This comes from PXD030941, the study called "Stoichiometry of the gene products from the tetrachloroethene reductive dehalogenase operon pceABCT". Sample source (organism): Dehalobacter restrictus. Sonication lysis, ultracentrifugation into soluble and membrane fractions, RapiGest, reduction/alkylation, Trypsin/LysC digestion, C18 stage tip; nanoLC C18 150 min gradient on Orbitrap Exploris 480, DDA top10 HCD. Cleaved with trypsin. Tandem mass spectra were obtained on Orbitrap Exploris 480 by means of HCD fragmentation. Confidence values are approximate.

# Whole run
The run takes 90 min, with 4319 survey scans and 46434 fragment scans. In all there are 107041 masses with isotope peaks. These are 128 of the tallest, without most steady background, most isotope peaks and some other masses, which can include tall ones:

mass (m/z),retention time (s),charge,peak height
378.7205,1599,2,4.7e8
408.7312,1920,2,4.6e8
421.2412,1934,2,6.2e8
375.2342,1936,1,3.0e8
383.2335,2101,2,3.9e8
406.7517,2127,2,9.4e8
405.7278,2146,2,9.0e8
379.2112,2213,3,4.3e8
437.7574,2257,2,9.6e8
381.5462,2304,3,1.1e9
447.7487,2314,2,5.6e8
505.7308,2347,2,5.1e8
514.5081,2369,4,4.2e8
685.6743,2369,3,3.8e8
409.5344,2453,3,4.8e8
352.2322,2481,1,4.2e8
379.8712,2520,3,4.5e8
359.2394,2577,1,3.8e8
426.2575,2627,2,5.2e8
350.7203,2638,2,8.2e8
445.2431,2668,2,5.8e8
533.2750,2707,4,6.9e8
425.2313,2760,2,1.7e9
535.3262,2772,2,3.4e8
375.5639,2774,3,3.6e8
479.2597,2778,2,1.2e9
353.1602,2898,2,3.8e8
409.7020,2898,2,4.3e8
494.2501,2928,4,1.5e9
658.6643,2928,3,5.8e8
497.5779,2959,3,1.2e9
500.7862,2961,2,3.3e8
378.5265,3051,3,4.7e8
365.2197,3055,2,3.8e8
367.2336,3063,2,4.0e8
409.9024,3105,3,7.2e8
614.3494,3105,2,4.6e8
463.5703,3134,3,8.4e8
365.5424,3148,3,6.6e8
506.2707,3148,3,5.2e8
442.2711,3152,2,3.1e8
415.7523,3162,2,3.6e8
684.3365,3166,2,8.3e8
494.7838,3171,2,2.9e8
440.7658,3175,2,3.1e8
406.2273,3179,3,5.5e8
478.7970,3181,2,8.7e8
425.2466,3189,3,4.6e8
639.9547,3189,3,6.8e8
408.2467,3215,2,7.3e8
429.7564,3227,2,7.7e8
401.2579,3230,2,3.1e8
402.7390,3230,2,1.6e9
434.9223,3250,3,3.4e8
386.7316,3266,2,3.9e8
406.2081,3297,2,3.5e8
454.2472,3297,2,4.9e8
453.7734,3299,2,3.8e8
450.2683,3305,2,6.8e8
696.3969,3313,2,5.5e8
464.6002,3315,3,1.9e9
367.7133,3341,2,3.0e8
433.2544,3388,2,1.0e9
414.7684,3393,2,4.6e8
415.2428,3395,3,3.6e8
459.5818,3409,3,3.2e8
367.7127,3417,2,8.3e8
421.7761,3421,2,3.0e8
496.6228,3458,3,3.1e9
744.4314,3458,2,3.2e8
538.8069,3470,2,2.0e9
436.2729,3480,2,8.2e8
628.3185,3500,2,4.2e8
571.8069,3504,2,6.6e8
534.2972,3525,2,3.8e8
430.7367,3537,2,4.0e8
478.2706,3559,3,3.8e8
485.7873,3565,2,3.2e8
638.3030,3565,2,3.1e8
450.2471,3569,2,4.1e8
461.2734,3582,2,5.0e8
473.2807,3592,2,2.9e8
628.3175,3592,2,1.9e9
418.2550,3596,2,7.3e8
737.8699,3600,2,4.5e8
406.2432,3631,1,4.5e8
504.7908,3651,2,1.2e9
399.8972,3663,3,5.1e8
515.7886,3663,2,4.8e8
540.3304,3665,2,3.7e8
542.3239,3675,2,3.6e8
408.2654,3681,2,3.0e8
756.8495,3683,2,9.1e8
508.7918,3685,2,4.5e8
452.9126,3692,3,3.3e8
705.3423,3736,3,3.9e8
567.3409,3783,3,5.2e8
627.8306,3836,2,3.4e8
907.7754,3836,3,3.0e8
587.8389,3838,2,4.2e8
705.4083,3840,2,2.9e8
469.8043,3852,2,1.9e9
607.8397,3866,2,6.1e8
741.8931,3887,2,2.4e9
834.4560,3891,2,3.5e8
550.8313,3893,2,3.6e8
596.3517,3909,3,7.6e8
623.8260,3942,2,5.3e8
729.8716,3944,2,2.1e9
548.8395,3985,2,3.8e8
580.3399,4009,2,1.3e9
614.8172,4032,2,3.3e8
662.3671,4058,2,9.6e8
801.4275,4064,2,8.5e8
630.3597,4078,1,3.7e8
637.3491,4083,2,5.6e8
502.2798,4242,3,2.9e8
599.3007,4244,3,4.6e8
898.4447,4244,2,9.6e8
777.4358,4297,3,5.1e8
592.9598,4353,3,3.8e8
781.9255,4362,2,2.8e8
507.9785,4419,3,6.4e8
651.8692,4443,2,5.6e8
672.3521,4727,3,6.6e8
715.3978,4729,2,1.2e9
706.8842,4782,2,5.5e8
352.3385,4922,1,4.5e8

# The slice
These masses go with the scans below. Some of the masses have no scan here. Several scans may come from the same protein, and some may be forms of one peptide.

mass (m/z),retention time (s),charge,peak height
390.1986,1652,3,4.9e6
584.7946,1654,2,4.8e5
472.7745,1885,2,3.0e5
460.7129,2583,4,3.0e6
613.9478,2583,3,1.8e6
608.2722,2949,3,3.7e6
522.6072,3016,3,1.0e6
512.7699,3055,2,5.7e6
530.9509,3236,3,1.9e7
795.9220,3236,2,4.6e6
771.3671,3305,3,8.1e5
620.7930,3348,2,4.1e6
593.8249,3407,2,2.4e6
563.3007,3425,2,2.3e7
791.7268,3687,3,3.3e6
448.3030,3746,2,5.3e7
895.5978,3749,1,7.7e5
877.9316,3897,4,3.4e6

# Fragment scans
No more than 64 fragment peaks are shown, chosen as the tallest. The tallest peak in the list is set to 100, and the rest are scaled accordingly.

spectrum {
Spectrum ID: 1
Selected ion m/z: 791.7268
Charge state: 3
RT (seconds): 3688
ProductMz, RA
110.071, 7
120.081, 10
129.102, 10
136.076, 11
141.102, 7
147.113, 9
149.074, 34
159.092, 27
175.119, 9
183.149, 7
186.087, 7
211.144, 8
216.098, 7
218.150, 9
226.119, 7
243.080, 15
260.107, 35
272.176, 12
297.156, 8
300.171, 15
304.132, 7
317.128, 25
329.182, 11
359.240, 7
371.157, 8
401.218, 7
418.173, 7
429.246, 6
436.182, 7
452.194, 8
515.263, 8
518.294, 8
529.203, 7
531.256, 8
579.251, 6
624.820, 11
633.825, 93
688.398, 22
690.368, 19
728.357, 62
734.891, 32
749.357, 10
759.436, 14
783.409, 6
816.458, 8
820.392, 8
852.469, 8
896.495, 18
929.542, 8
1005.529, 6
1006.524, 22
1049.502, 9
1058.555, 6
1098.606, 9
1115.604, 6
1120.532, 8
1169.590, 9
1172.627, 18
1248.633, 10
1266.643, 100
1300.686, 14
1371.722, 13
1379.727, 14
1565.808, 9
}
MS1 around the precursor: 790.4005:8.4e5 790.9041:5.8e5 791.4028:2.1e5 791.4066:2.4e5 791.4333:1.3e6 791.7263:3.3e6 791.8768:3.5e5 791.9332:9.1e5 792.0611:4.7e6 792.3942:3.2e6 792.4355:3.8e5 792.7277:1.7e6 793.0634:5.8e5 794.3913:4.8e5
Matched peaks: 1266.643 y13, 633.825 y13^2, 260.107 b2, 159.092 W immonium, 317.128 b3, 688.398 y7, 690.368 y14^2, 896.495 y9, 243.080 b2-NH3, 300.171 int. LW, 759.436 y8, 1379.727 y14, 272.176 int. LW-CO, 136.076 Y immonium, 624.820 y13-H2O^2, 329.182 y3-NH3, 1248.633 y13-H2O, 129.102 y1-H2O, 147.113 y1, 218.150 y2, 1169.590 y12, 1565.808 y15, 518.294 y5, 211.144 int. LP, 515.263 int. NTLW, 371.157 int. PGTD, 401.218 int. TLW, 216.098 int. NT, 436.182 int. GYNT, 183.149 int. LP-CO, 110.071 H immonium, 186.087 int. QG, 429.246 y4-H2O, 783.409 y15^2, 579.251 int. PGTDHA
Candidate: MQGYNTLWLPGTDHAGIATQAK (confidence 99%)
From: Valine--tRNA ligase (valS, A0A857DKL6)

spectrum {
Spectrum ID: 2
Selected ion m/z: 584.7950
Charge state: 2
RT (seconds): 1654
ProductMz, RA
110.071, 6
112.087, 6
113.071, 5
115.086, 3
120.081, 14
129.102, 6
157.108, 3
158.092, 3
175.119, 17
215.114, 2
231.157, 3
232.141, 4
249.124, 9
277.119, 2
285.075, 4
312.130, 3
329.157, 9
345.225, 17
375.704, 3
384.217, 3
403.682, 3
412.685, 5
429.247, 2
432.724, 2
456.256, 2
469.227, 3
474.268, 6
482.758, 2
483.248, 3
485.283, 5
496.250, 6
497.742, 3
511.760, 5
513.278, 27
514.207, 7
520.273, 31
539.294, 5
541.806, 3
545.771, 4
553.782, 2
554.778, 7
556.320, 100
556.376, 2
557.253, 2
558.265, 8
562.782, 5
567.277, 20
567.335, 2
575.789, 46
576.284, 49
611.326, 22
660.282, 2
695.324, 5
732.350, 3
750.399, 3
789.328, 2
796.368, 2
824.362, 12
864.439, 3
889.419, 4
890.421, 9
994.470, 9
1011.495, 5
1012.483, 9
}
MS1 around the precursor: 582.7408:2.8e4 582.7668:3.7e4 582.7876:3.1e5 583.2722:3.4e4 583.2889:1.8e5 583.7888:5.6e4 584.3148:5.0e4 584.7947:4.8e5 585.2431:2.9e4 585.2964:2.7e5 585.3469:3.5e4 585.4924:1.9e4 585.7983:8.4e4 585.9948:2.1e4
Matched peaks: 576.284 prec-NH3^2, 575.789 prec-H2O^2, 520.273 y9^2, 611.326 y5, 345.225 y3, 175.119 y1, 824.362 b7, 994.470 b9, 558.265 b5, 110.071 H immonium, 112.087 R-NH3 immonium, 474.268 y4, 412.685 b7^2, 511.760 y9-NH3^2, 695.324 b6, 232.141 y2, 864.439 y7-NH3, 497.742 b9^2, 384.217 y6^2, 469.227 b8^2, 157.108 y1-H2O, 483.248 y8-NH3^2, 403.682 b7-H2O^2, 158.092 y1-NH3, 375.704 y6-NH3^2, 750.399 y6-NH3, 482.758 y8-H2O^2, 432.724 y7-NH3^2, 796.368 a7, 456.256 y4-H2O, 215.114 y2-NH3
Candidate: EGTNRHELGR (confidence 99%)
From: Valine--tRNA ligase (valS, A0A857DKL6)

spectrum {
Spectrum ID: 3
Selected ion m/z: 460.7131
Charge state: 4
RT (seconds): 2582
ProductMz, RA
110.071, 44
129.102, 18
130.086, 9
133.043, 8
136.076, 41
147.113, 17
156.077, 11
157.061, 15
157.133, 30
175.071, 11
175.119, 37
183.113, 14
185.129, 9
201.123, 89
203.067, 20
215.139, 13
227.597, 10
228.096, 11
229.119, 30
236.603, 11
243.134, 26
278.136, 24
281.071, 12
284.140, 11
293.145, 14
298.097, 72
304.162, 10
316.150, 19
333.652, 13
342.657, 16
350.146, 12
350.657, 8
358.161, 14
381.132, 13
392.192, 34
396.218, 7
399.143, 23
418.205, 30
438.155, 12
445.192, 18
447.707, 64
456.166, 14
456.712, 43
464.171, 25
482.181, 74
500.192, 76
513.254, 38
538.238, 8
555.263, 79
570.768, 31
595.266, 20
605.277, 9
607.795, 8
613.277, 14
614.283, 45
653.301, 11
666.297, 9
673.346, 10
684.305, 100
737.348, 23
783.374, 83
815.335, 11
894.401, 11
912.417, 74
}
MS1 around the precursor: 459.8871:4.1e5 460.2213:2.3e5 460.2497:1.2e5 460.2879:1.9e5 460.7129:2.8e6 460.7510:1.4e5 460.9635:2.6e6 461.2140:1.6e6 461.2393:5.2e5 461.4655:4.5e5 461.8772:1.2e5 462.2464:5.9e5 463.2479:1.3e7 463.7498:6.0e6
Matched peaks: 684.305 y5, 201.123 int. IS, 783.374 y6, 555.263 y4, 500.192 b4, 482.181 b4-H2O, 912.417 y7, 298.097 b2, 447.707 y7-H2O^2, 614.283 y10^2, 110.071 H immonium, 456.712 y7^2, 513.254 y8^2, 175.119 y1, 392.192 y6^2, 570.768 y9^2, 418.205 y3, 229.119 int. DI, 243.134 int. IE, 278.136 y4^2, 399.143 b3, 595.266 b5-H2O, 203.067 int. SD, 316.150 int. ISD, 445.192 int. SDIE, 342.657 y5^2, 613.277 b5, 358.161 int. DIE, 183.113 int. IS-H2O, 333.652 y5-H2O^2, 215.139 int. TI, 381.132 b3-H2O, 175.071 int. SD-CO, 815.335 b7, 894.401 y7-H2O, 304.162 y2, 605.277 y10-H2O^2, 666.297 y5-H2O, 350.657 b6^2, 133.043 a1, 538.238 y4-NH3
Candidate: C(cam)HTTISDIEVEHNER (confidence 99%)
From: Valine--tRNA ligase (valS, A0A857DKL6)

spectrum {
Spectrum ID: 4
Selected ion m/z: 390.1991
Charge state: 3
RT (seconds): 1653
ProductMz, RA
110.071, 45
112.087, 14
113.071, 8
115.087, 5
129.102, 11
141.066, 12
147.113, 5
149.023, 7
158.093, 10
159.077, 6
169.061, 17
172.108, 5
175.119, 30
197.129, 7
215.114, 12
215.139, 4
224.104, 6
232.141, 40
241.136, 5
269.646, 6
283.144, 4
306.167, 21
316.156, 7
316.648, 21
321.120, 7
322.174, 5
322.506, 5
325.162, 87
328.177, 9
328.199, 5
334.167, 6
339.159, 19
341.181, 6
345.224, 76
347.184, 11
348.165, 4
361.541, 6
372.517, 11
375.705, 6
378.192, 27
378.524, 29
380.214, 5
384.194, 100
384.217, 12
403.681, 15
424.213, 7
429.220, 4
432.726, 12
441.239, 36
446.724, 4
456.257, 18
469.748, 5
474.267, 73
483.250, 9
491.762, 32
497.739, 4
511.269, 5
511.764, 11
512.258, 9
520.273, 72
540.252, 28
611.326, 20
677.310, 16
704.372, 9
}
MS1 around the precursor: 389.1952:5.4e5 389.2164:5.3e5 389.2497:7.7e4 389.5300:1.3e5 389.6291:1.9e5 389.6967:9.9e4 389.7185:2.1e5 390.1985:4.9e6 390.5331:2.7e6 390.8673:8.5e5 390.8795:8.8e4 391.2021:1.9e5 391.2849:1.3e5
Same neutral mass as scan 2, at another charge and at about the same time. The peaks in common include that scan's b9^2, y1, y2, y3, y4, y5, y6^2 and y9^2.
Matched peaks: 384.194 prec-H2O^3, 345.224 y3, 474.267 y4, 520.273 y9^2, 110.071 H immonium, 232.141 y2, 441.239 y7^2, 491.762 y8^2, 175.119 y1, 540.252 b5-H2O, 306.167 y5^2, 611.326 y5, 339.159 b6-H2O^2, 456.257 y4-H2O, 169.061 b2-H2O, 677.310 b6-H2O, 403.681 b7-H2O^2, 112.087 R-NH3 immonium, 215.114 y2-NH3, 432.726 y7-NH3^2, 384.217 y6^2, 511.764 y9-NH3^2, 347.184 y9^3, 158.093 y1-NH3, 328.177 y8^3, 483.250 y8-NH3^2, 159.077 a2, 375.705 y6-NH3^2, 511.269 y9-H2O^2, 328.199 y3-NH3, 497.739 b9^2, 348.165 b6^2, 429.220 int. GTNR
Candidate: EGTNRHELGR (confidence 99%)
From: Valine--tRNA ligase (valS, A0A857DKL6)

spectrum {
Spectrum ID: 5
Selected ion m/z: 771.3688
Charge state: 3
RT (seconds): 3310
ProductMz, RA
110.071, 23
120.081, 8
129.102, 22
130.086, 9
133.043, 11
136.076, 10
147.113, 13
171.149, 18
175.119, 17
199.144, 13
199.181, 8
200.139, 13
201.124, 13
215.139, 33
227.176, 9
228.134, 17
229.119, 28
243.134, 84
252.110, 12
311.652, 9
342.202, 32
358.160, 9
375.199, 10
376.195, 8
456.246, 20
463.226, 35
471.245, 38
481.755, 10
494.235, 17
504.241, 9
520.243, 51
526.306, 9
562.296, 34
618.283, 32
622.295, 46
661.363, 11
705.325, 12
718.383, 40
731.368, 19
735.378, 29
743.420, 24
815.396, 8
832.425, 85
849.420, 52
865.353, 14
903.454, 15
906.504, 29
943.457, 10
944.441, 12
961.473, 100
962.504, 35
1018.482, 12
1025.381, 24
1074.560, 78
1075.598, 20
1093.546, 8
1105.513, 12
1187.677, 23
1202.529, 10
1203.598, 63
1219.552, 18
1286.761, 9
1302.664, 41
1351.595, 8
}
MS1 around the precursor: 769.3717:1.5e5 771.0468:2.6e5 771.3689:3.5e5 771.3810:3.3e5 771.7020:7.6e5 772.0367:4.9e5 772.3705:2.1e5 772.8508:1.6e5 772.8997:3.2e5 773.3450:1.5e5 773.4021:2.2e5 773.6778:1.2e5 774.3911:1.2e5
Matched peaks: 832.425 y8, 849.420 b7, 622.295 b5, 962.504 b8, 618.283 y6, 735.378 b6, 110.071 H immonium, 129.102 y1-H2O, 731.368 y7, 1219.552 y12, 494.235 b4, 903.454 y9, 147.113 y1, 1105.513 y11, 705.325 b12^2, 1018.482 y10, 252.110 b2, 481.755 b8^2, 1202.529 y12-NH3, 375.199 y4, 130.086 y1-NH3, 311.652 b5^2, 504.241 y5, 1093.546 b9, 815.396 y8-NH3
Candidate: HNLEQINIMNSDATINENGGK (confidence 99%)
From: Valine--tRNA ligase (valS, A0A857DKL6)

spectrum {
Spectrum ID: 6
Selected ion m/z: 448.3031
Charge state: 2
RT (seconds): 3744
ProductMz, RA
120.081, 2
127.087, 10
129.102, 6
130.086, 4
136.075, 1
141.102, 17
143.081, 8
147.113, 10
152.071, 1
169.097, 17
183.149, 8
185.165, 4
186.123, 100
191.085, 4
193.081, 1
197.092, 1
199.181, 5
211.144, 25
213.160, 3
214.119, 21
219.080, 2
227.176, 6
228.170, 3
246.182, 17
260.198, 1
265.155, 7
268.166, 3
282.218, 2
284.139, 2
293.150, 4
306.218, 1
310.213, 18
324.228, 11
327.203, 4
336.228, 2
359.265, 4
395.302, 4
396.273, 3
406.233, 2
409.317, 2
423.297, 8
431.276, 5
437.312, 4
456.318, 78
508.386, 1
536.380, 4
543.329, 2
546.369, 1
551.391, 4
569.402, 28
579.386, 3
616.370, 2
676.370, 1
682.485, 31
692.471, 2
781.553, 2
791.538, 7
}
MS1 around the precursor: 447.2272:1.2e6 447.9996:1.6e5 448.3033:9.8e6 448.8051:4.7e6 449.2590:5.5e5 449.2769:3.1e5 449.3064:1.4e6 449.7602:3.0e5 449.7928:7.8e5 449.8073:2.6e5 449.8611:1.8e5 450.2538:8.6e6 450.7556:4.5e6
Matched peaks: 186.123 a2, 456.318 y4, 682.485 y6, 569.402 y5, 211.144 int. LP, 214.119 b2, 310.213 int. PLV, 246.182 y2, 324.228 int. ILP, 147.113 y1, 183.149 int. LP-CO, 423.297 int. VILP, 129.102 y1-H2O, 227.176 int. IL, 199.181 int. IL-CO, 130.086 y1-NH3, 437.312 int. ILPL, 185.165 int. VI-CO, 359.265 y3, 327.203 b3, 228.170 y2-H2O, 213.160 int. VI, 781.553 y7, 197.092 b2-NH3
Candidate: NVILPLVK (confidence 99%)
From: Valine--tRNA ligase (valS, A0A857DKL6)

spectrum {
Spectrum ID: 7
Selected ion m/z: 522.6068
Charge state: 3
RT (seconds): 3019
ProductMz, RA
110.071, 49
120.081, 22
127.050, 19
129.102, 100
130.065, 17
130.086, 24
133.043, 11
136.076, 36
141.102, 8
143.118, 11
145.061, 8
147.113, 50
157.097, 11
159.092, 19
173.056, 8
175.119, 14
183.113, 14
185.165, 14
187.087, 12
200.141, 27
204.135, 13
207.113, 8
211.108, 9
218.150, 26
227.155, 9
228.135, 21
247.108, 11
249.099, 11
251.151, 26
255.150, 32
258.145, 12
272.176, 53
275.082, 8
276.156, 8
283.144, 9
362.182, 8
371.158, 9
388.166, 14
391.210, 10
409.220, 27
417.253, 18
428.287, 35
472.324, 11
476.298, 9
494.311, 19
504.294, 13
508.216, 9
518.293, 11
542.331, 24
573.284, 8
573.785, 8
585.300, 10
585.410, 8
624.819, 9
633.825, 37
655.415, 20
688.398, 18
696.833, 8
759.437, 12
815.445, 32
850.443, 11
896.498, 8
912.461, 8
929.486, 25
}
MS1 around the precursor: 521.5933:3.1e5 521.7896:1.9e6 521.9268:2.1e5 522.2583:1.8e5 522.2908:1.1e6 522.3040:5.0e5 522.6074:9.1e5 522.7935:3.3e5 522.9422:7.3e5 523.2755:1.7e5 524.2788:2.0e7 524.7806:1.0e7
Against scan 1, the neutral mass is about 807.36 Da lighter. Recurring here: that scan's y1, y2, y5, y7, y8, y9 and y13^2.
Matched peaks: 129.102 y1-H2O, 272.176 a2, 147.113 y1, 110.071 H immonium, 633.825 y13^2, 200.141 y2-H2O, 218.150 y2, 130.086 y1-NH3, 159.092 W immonium, 688.398 y7, 759.437 y8, 518.293 y5, 585.300 y12^2, 508.216 int. PGTDH, 624.819 y13-H2O^2, 371.158 int. PGTD, 896.498 y9
Candidate: WLPGTDHAGIATQAK (confidence 99%)
From: Valine--tRNA ligase (valS, A0A857DKL6)

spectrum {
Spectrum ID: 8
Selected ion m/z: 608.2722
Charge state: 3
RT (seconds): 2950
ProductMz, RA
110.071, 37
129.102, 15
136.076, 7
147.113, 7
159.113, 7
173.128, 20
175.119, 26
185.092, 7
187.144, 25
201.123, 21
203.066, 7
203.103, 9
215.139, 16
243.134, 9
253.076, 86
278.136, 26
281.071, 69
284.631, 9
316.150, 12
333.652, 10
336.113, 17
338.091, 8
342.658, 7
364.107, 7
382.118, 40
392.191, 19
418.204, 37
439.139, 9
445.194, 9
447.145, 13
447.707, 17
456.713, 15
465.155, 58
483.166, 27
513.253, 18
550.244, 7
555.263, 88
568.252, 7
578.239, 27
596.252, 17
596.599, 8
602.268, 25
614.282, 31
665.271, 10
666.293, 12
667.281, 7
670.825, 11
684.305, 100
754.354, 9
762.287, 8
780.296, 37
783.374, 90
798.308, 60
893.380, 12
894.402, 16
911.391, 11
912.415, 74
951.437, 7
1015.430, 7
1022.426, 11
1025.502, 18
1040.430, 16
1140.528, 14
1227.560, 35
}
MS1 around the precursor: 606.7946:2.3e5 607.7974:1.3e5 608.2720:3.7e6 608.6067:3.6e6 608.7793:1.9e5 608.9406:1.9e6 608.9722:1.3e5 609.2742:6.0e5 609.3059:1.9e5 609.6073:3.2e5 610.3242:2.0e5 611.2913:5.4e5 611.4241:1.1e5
Relative to scan 3, this peptide measures about 17.03 Da lighter. Shared peaks include scan 3's y5, y5^2, y6, y6^2, y7, y7^2, y8^2 and y10^2. Moved by the same mass: that scan's b2 to 281.071, b3 to 382.118, b4 to 483.166, b5 to 596.252, b7 to 798.308.
Matched peaks: 684.305 y5, 783.374 y6, 555.263 y4, 253.076 a2, 912.415 y7, 281.071 b2, 798.308 b7, 465.155 b4-H2O, 382.118 b3, 110.071 H immonium, 418.204 y3, 780.296 b7-H2O, 1227.560 y10, 614.282 y10^2, 483.166 b4, 578.239 b5-H2O, 175.119 y1, 278.136 y4^2, 602.268 prec-H2O^3, 187.144 int. TI-CO, 201.123 int. IS, 173.128 int. IS-CO, 392.191 y6^2, 513.253 y8^2, 1025.502 y8, 447.707 y7-H2O^2, 596.252 b5, 894.402 y7-H2O, 1040.430 b9, 215.139 int. TI, 456.713 y7^2, 1140.528 y9, 316.150 int. ISD, 666.293 y5-H2O, 893.380 b8-H2O, 911.391 b8, 1022.426 b9-H2O, 670.825 y11^2, 333.652 y5-H2O^2, 665.271 b6-H2O, 203.103 int. TT, 445.194 int. SDIE, 243.134 int. IE, 342.658 y5^2, 203.066 int. SD, 364.107 b3-H2O, 568.252 a5, 185.092 int. TT-H2O, 667.281 y5-NH3
Candidate: C(pyrocam)HTTISDIEVEHNER (confidence 75%)
From: Valine--tRNA ligase (valS, A0A857DKL6), if the peptide is right

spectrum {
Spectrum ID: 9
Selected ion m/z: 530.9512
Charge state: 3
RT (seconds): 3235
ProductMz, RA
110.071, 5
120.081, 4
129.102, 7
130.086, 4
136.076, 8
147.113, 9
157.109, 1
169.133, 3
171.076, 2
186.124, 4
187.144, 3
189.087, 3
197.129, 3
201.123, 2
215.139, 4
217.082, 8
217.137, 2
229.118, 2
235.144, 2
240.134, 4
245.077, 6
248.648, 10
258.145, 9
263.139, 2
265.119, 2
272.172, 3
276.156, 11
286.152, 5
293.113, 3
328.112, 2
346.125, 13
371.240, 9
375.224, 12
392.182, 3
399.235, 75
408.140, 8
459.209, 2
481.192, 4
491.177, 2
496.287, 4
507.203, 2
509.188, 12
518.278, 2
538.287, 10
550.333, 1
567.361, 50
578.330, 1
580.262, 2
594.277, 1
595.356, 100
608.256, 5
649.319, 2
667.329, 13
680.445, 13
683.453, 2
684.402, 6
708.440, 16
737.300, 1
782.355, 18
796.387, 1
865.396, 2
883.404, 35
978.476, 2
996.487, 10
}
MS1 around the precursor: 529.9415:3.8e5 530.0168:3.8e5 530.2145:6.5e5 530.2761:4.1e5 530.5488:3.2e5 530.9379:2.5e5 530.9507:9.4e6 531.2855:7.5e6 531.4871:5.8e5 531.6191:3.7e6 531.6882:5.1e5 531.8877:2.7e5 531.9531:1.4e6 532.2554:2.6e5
Matched peaks: 595.356 b5, 399.235 b3, 567.361 a5, 883.404 y7, 782.355 y6, 708.440 b6, 346.125 int. TDE, 667.329 y5, 680.445 a6, 509.188 int. TDEY, 375.224 y3, 276.156 y2, 538.287 y4, 248.648 b4^2, 996.487 y8, 258.145 y2-H2O, 371.240 a3, 147.113 y1, 217.082 int. TD, 408.140 int. DEY, 136.076 Y immonium, 129.102 y1-H2O, 245.077 int. DE, 286.152 b2, 130.086 y1-NH3, 215.139 int. IT, 496.287 b4, 240.134 b4-NH3^2, 293.113 int. EY, 189.087 int. TD-CO, 169.133 int. PV-CO, 187.144 int. IT-CO, 197.129 int. PV, 392.182 int. EYV, 229.118 int. VE, 263.139 int. YV, 865.396 y7-H2O, 235.144 int. YV-CO, 649.319 y5-H2O, 328.112 int. TDE-H2O, 459.209 int. ITDE, 518.278 b9-H2O^2, 978.476 y8-H2O, 201.123 int. VE-CO, 265.119 int. EY-CO, 578.330 b5-NH3
Candidate: REIPVITDEYVEK (confidence 99%)
From: Valine--tRNA ligase (valS, A0A857DKL6)

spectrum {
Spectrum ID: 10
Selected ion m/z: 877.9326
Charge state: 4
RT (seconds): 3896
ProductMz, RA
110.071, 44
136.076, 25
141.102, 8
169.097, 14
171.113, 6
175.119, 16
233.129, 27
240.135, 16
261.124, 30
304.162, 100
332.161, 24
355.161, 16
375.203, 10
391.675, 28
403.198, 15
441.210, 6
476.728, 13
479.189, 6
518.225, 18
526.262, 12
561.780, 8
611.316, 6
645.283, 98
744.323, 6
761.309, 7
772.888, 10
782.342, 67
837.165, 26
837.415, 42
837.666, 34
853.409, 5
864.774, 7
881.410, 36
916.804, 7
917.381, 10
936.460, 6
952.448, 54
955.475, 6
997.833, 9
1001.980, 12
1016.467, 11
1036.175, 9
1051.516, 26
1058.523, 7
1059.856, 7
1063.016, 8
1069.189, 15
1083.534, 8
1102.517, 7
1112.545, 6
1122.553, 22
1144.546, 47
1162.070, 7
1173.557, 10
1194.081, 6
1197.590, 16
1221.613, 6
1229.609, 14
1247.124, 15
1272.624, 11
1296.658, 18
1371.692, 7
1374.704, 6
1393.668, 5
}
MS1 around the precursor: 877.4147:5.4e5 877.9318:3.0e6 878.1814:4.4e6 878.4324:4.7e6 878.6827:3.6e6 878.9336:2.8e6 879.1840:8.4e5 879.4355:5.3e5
Matched peaks: 304.162 y2, 645.283 y5, 782.342 y6, 952.448 y8, 1144.546 b23^2, 110.071 H immonium, 837.415 y33^4 isotope, 881.410 y7, 837.666 y33^4 2nd isotope, 261.124 b2, 391.675 y6^2, 233.129 a2, 837.165 y33^4, 1051.516 y9, 136.076 Y immonium, 332.161 b3, 1122.553 y10, 1296.658 y24^2, 518.225 b5, 355.161 int. PAAD, 240.135 int. PAA, 175.119 y1, 1197.590 y22^2, 403.198 b4, 1069.189 b32^3, 1247.124 y23^2, 169.097 int. PA, 1229.609 b25^2, 476.728 y8^2, 526.262 y9^2, 1001.980 b20^2, 1016.467 b11, 772.888 b16^2, 375.203 a4, 997.833 y29^3, 1036.175 y30^3, 141.102 int. PA-CO, 1083.534 y32^3, 561.780 y10^2, 1059.856 y31^3, 916.804 y26^3, 864.774 y24^3, 761.309 b8, 1162.070 y21^2, 1058.523 b21^2, 479.189 int. HPED, 1221.613 y11, 1194.081 b24^2, 611.316 y11^2, 441.210 y7^2, 1374.704 y26^2, 936.460 b19^2, 171.113 int. VA, 955.475 b29^3, 1393.668 y13
Candidate: YPAADGGEGVVVATTRPETMLGDVAVAVHPEDER (confidence 95%)
From: Valine--tRNA ligase (valS, A0A857DKL6)

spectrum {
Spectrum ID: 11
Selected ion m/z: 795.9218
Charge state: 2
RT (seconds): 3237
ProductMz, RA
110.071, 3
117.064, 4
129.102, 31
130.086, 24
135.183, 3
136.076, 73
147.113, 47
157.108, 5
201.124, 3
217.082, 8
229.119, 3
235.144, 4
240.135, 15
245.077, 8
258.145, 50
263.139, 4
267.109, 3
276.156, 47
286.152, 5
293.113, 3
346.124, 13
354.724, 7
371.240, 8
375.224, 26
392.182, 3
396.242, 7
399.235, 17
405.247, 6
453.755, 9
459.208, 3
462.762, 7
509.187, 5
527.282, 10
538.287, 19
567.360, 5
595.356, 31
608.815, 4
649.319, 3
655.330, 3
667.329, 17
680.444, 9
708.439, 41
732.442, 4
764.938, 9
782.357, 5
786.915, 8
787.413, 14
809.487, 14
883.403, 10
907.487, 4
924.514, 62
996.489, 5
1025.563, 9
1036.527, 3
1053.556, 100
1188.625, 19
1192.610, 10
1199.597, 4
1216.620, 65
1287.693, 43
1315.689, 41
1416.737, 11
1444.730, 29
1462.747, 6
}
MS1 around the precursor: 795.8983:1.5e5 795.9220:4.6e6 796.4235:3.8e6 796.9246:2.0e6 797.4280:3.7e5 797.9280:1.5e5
The same neutral mass as scan 9, at another charge and at about the same time. The peaks in common include scan 9's y1, y2, y3, y4, y5, y6, y7 and y8.
Matched peaks: 1053.556 b9, 136.076 Y immonium, 1216.620 b10, 924.514 b8, 258.145 y2-H2O, 276.156 y2, 147.113 y1, 1287.693 y11-H2O, 708.439 b6, 1315.689 b11, 595.356 b5, 129.102 y1-H2O, 1444.730 b12, 375.224 y3, 130.086 y1-NH3, 1188.625 a10, 538.287 y4, 399.235 b3, 667.329 y5, 787.413 prec-NH3^2, 809.487 b7, 346.124 int. TDE, 1416.737 y12-H2O, 883.403 y7, 1192.610 y10, 527.282 b9^2, 680.444 a6, 453.755 b8-H2O^2, 1025.563 a9, 786.915 prec-H2O^2, 217.082 int. TD, 245.077 int. DE, 371.240 a3, 462.762 b8^2, 396.242 b7-H2O^2, 354.724 b6^2, 405.247 b7^2, 286.152 b2, 567.360 a5, 509.187 int. TDEY, 996.489 y8, 782.357 y6, 235.144 int. YV-CO, 263.139 int. YV, 907.487 b8-NH3, 1199.597 b10-NH3, 608.815 b10^2, 229.119 int. VE, 459.208 int. ITDE, 392.182 int. EYV, 655.330 int. PVITDE, 1036.527 b9-NH3, 649.319 y5-H2O, 201.124 int. VE-CO, 293.113 int. EY
Candidate: REIPVITDEYVEK (confidence 99%)
From: Valine--tRNA ligase (valS, A0A857DKL6)

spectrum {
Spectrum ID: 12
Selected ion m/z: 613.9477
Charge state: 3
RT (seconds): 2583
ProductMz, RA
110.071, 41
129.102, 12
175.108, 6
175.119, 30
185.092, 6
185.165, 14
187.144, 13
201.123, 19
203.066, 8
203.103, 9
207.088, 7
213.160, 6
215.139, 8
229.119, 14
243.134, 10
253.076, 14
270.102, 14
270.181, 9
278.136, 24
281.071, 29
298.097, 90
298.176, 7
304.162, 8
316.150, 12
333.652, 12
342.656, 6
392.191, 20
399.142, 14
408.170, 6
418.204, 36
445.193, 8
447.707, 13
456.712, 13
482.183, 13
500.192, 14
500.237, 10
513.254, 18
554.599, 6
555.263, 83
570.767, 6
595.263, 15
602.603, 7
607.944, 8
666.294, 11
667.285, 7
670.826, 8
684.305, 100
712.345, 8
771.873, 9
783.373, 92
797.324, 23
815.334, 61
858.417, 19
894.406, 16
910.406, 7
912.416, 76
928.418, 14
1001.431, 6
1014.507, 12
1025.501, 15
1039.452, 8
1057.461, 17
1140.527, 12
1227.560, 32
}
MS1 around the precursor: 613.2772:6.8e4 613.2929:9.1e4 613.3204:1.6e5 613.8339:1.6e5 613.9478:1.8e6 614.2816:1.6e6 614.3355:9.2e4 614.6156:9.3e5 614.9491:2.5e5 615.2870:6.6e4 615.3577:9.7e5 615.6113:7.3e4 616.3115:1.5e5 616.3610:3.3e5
Same neutral mass as scan 3, in a different charge state and at about the same time. The peaks in common include scan 3's y5, y5^2, y6, y6^2, y7, y7^2, y8^2 and y9^2.
Matched peaks: 684.305 y5, 783.373 y6, 298.097 b2, 555.263 y4, 912.416 y7, 815.334 b7, 110.071 H immonium, 418.204 y3, 1227.560 y10, 175.119 y1, 278.136 y4^2, 797.324 b7-H2O, 392.191 y6^2, 201.123 int. IS, 513.254 y8^2, 1057.461 b9, 894.406 y7-H2O, 1025.501 y8, 595.263 b5-H2O, 399.142 b3, 928.418 b8, 500.192 b4, 270.102 a2, 229.119 int. DI, 482.183 b4-H2O, 447.707 y7-H2O^2, 456.712 y7^2, 187.144 int. TI-CO, 333.652 y5-H2O^2, 316.150 int. ISD, 1140.527 y9, 666.294 y5-H2O, 243.134 int. IE, 771.873 y13^2, 203.103 int. TT, 203.066 int. SD, 712.345 y12-H2O^2, 670.826 y11^2, 607.944 prec-H2O^3, 215.139 int. TI, 1039.452 b9-H2O, 304.162 y2, 445.193 int. SDIE, 910.406 b8-H2O, 667.285 y5-NH3, 175.108 int. TT-CO, 408.170 b7^2, 570.767 y9^2, 342.656 y5^2, 185.092 int. TT-H2O
Candidate: C(cam)HTTISDIEVEHNER (confidence 99%)
From: Valine--tRNA ligase (valS, A0A857DKL6)

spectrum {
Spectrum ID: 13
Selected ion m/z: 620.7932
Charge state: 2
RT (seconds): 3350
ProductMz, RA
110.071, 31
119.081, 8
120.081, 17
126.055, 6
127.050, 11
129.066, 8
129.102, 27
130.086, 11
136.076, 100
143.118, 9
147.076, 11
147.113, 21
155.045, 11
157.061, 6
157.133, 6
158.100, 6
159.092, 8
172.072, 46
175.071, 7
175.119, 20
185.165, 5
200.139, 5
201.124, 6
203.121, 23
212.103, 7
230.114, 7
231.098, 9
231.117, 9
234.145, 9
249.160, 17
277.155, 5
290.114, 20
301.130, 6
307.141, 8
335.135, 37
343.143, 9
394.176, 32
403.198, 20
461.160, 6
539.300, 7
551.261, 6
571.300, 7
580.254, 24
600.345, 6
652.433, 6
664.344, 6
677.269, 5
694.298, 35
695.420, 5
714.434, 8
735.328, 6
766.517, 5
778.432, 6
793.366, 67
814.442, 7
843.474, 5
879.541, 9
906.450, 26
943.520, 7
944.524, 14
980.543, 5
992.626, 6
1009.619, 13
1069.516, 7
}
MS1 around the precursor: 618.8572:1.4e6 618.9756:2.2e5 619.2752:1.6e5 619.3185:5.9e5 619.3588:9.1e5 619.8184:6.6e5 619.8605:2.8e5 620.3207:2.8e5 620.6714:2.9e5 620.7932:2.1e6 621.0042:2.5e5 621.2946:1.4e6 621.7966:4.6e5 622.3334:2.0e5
Matched peaks: 136.076 Y immonium, 793.366 y6, 172.072 b2, 335.135 b3, 694.298 y5, 394.176 y3, 129.102 y1-H2O, 906.450 y7, 580.254 y4, 147.113 y1, 249.160 int. YI-CO, 155.045 b2-NH3, 130.086 y1-NH3, 234.145 y2, 159.092 W immonium, 307.141 a3, 1069.516 y8, 301.130 int. NW, 461.160 int. NWC(cam), 277.155 int. YI, 677.269 y5-NH3
Candidate: GNYIVNWC(cam)SK (confidence 99%)
From: Valine--tRNA ligase (valS, A0A857DKL6)

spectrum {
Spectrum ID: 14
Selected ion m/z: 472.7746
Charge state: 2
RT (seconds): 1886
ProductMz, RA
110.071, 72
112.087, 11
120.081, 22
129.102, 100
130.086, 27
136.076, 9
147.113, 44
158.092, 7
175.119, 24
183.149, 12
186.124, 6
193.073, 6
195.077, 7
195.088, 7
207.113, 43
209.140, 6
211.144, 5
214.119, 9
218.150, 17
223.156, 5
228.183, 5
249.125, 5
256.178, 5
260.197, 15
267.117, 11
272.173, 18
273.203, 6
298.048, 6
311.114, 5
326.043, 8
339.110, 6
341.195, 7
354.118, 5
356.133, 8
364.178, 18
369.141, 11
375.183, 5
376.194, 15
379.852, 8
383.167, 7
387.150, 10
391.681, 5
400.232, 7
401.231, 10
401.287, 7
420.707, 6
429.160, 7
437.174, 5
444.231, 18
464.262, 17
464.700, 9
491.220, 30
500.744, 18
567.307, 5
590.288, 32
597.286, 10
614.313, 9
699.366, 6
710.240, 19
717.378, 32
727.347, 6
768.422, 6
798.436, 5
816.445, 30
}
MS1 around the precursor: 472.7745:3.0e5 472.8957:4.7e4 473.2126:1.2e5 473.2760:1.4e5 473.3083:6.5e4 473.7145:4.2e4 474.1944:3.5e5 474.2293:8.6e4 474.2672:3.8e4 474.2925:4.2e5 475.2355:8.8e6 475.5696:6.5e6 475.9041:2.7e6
Matched peaks: 129.102 y1-H2O, 147.113 y1, 717.378 y6, 816.445 y7, 130.086 y1-NH3, 218.150 y2, 464.262 prec-NH3^2, 369.141 int. EEQ-H2O, 387.150 int. EEQ, 597.286 b5-NH3, 614.313 b5, 699.366 y6-H2O, 798.436 b7, 211.144 b2-NH3
Candidate: KVEEQLAK (confidence 99%)
From: Valine--tRNA ligase (valS, A0A857DKL6)

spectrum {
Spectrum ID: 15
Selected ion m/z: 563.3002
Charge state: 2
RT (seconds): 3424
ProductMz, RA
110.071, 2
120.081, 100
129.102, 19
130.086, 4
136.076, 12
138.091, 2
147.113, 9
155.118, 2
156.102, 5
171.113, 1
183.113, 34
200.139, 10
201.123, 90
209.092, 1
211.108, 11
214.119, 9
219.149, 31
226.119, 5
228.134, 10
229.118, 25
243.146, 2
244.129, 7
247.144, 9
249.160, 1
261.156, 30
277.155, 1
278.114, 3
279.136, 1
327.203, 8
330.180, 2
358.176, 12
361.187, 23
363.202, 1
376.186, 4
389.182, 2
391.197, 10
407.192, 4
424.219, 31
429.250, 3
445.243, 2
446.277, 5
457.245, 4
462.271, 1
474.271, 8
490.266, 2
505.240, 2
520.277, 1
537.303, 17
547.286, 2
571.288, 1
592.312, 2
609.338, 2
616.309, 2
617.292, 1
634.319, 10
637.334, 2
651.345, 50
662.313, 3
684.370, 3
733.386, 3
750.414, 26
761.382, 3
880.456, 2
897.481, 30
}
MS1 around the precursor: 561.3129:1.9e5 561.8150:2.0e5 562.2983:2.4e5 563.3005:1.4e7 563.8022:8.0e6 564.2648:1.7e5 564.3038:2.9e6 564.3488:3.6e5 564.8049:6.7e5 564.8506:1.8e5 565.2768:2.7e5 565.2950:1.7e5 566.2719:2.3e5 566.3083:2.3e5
Matched peaks: 120.081 F immonium, 201.123 a2, 651.345 y5, 424.219 y3, 219.149 int. VF-CO, 261.156 y2, 897.481 y7, 750.414 y6, 229.118 b2, 361.187 int. FVN, 129.102 y1-H2O, 537.303 y4, 136.076 Y immonium, 358.176 b3-H2O, 211.108 b2-H2O, 228.134 int. NL, 391.197 int. NLY, 634.319 y5-NH3, 200.139 int. NL-CO, 247.144 int. VF, 147.113 y1, 214.119 int. VN, 327.203 int. VNL, 474.271 int. FVNL, 244.129 y2-NH3, 407.192 y3-NH3, 130.086 y1-NH3, 457.245 b4-H2O, 376.186 b3, 278.114 int. YN, 733.386 y6-NH3, 684.370 b6-H2O, 243.146 y2-H2O, 880.456 y7-NH3, 505.240 int. NLYN, 490.266 y8-NH3^2, 571.288 b5-H2O, 277.155 int. LY, 249.160 int. LY-CO, 520.277 y4-NH3
Candidate: EVFVNLYNK (confidence 99%)
From: Valine--tRNA ligase (valS, A0A857DKL6)

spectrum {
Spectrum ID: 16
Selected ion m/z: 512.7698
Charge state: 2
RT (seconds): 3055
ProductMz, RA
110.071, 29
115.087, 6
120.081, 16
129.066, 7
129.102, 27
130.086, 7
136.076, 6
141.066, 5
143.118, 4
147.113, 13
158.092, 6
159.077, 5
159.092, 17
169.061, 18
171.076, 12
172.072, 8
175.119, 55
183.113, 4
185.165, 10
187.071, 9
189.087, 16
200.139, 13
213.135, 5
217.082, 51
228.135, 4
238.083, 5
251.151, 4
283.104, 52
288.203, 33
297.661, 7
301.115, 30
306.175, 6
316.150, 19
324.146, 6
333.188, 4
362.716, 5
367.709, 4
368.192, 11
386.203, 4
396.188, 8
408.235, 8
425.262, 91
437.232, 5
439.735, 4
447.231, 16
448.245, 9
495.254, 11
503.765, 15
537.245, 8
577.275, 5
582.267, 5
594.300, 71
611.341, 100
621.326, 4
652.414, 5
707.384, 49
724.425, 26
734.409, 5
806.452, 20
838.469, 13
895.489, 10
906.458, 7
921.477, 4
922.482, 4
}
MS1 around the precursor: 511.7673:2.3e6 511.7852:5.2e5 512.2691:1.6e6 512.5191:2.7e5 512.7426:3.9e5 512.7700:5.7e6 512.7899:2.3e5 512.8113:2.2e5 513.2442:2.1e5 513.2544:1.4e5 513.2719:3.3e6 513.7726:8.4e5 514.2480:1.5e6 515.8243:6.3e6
Matched peaks: 611.341 y4, 425.262 y3, 175.119 y1, 283.104 b3-H2O, 288.203 y2, 301.115 b3, 110.071 H immonium, 724.425 y5, 169.061 b2-H2O, 159.092 W immonium, 503.765 prec-H2O^2, 838.469 y6, 200.139 int. NL-CO, 895.489 y7, 187.071 b2, 448.245 y7^2, 396.188 b4-H2O, 408.235 y3-NH3, 172.072 int. GN, 297.661 y4-NH3^2, 306.175 y4^2, 324.146 int. WH, 158.092 y1-NH3, 582.267 b5-H2O, 159.077 a2, 437.232 int. LWH, 362.716 y5^2, 439.735 y7-NH3^2, 228.135 int. NL, 251.151 int. HI
Candidate: EGNLWHIR (confidence 99%)
From: Valine--tRNA ligase (valS, A0A857DKL6)
Probable second peptide in the scan: TDVIFNASR, 2+, precursor 511.77. Ions: 217.082 b2, 316.150 b3, 333.188 y3, 447.231 y4, 594.300 y5, 707.384 y6, 806.452 y7, 921.477 y8

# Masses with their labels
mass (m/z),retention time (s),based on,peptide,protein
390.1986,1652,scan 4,EGTNRHELGR,valS
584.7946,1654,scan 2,EGTNRHELGR,valS
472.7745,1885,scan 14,KVEEQLAK,valS
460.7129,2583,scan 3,C(cam)HTTISDIEVEHNER,valS
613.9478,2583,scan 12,C(cam)HTTISDIEVEHNER,valS
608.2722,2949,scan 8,C(pyrocam)HTTISDIEVEHNER (uncertain),"valS, if the peptide is right"
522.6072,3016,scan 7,WLPGTDHAGIATQAK,valS
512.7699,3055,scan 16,EGNLWHIR,valS
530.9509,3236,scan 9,REIPVITDEYVEK,valS
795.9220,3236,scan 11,REIPVITDEYVEK,valS
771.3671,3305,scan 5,HNLEQINIMNSDATINENGGK,valS
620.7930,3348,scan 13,GNYIVNWC(cam)SK,valS
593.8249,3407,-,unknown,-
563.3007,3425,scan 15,EVFVNLYNK,valS
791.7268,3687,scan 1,MQGYNTLWLPGTDHAGIATQAK,valS
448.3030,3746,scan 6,NVILPLVK,valS
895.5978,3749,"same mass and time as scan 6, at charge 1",NVILPLVK,valS
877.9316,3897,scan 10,YPAADGGEGVVVATTRPETMLGDVAVAVHPEDER,valS

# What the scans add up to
- Scans 1, 2, 3, 4, 5, 6, 7, 9, 10, 11, 12, 13, 14, 15 and 16: 12 peptides of Valine--tRNA ligase (valS, A0A857DKL6). These scans cover residues 74-112, 160-168, 174-240, 248-268 and 292-312 of its 891 residues. Scan 8 may belong here too.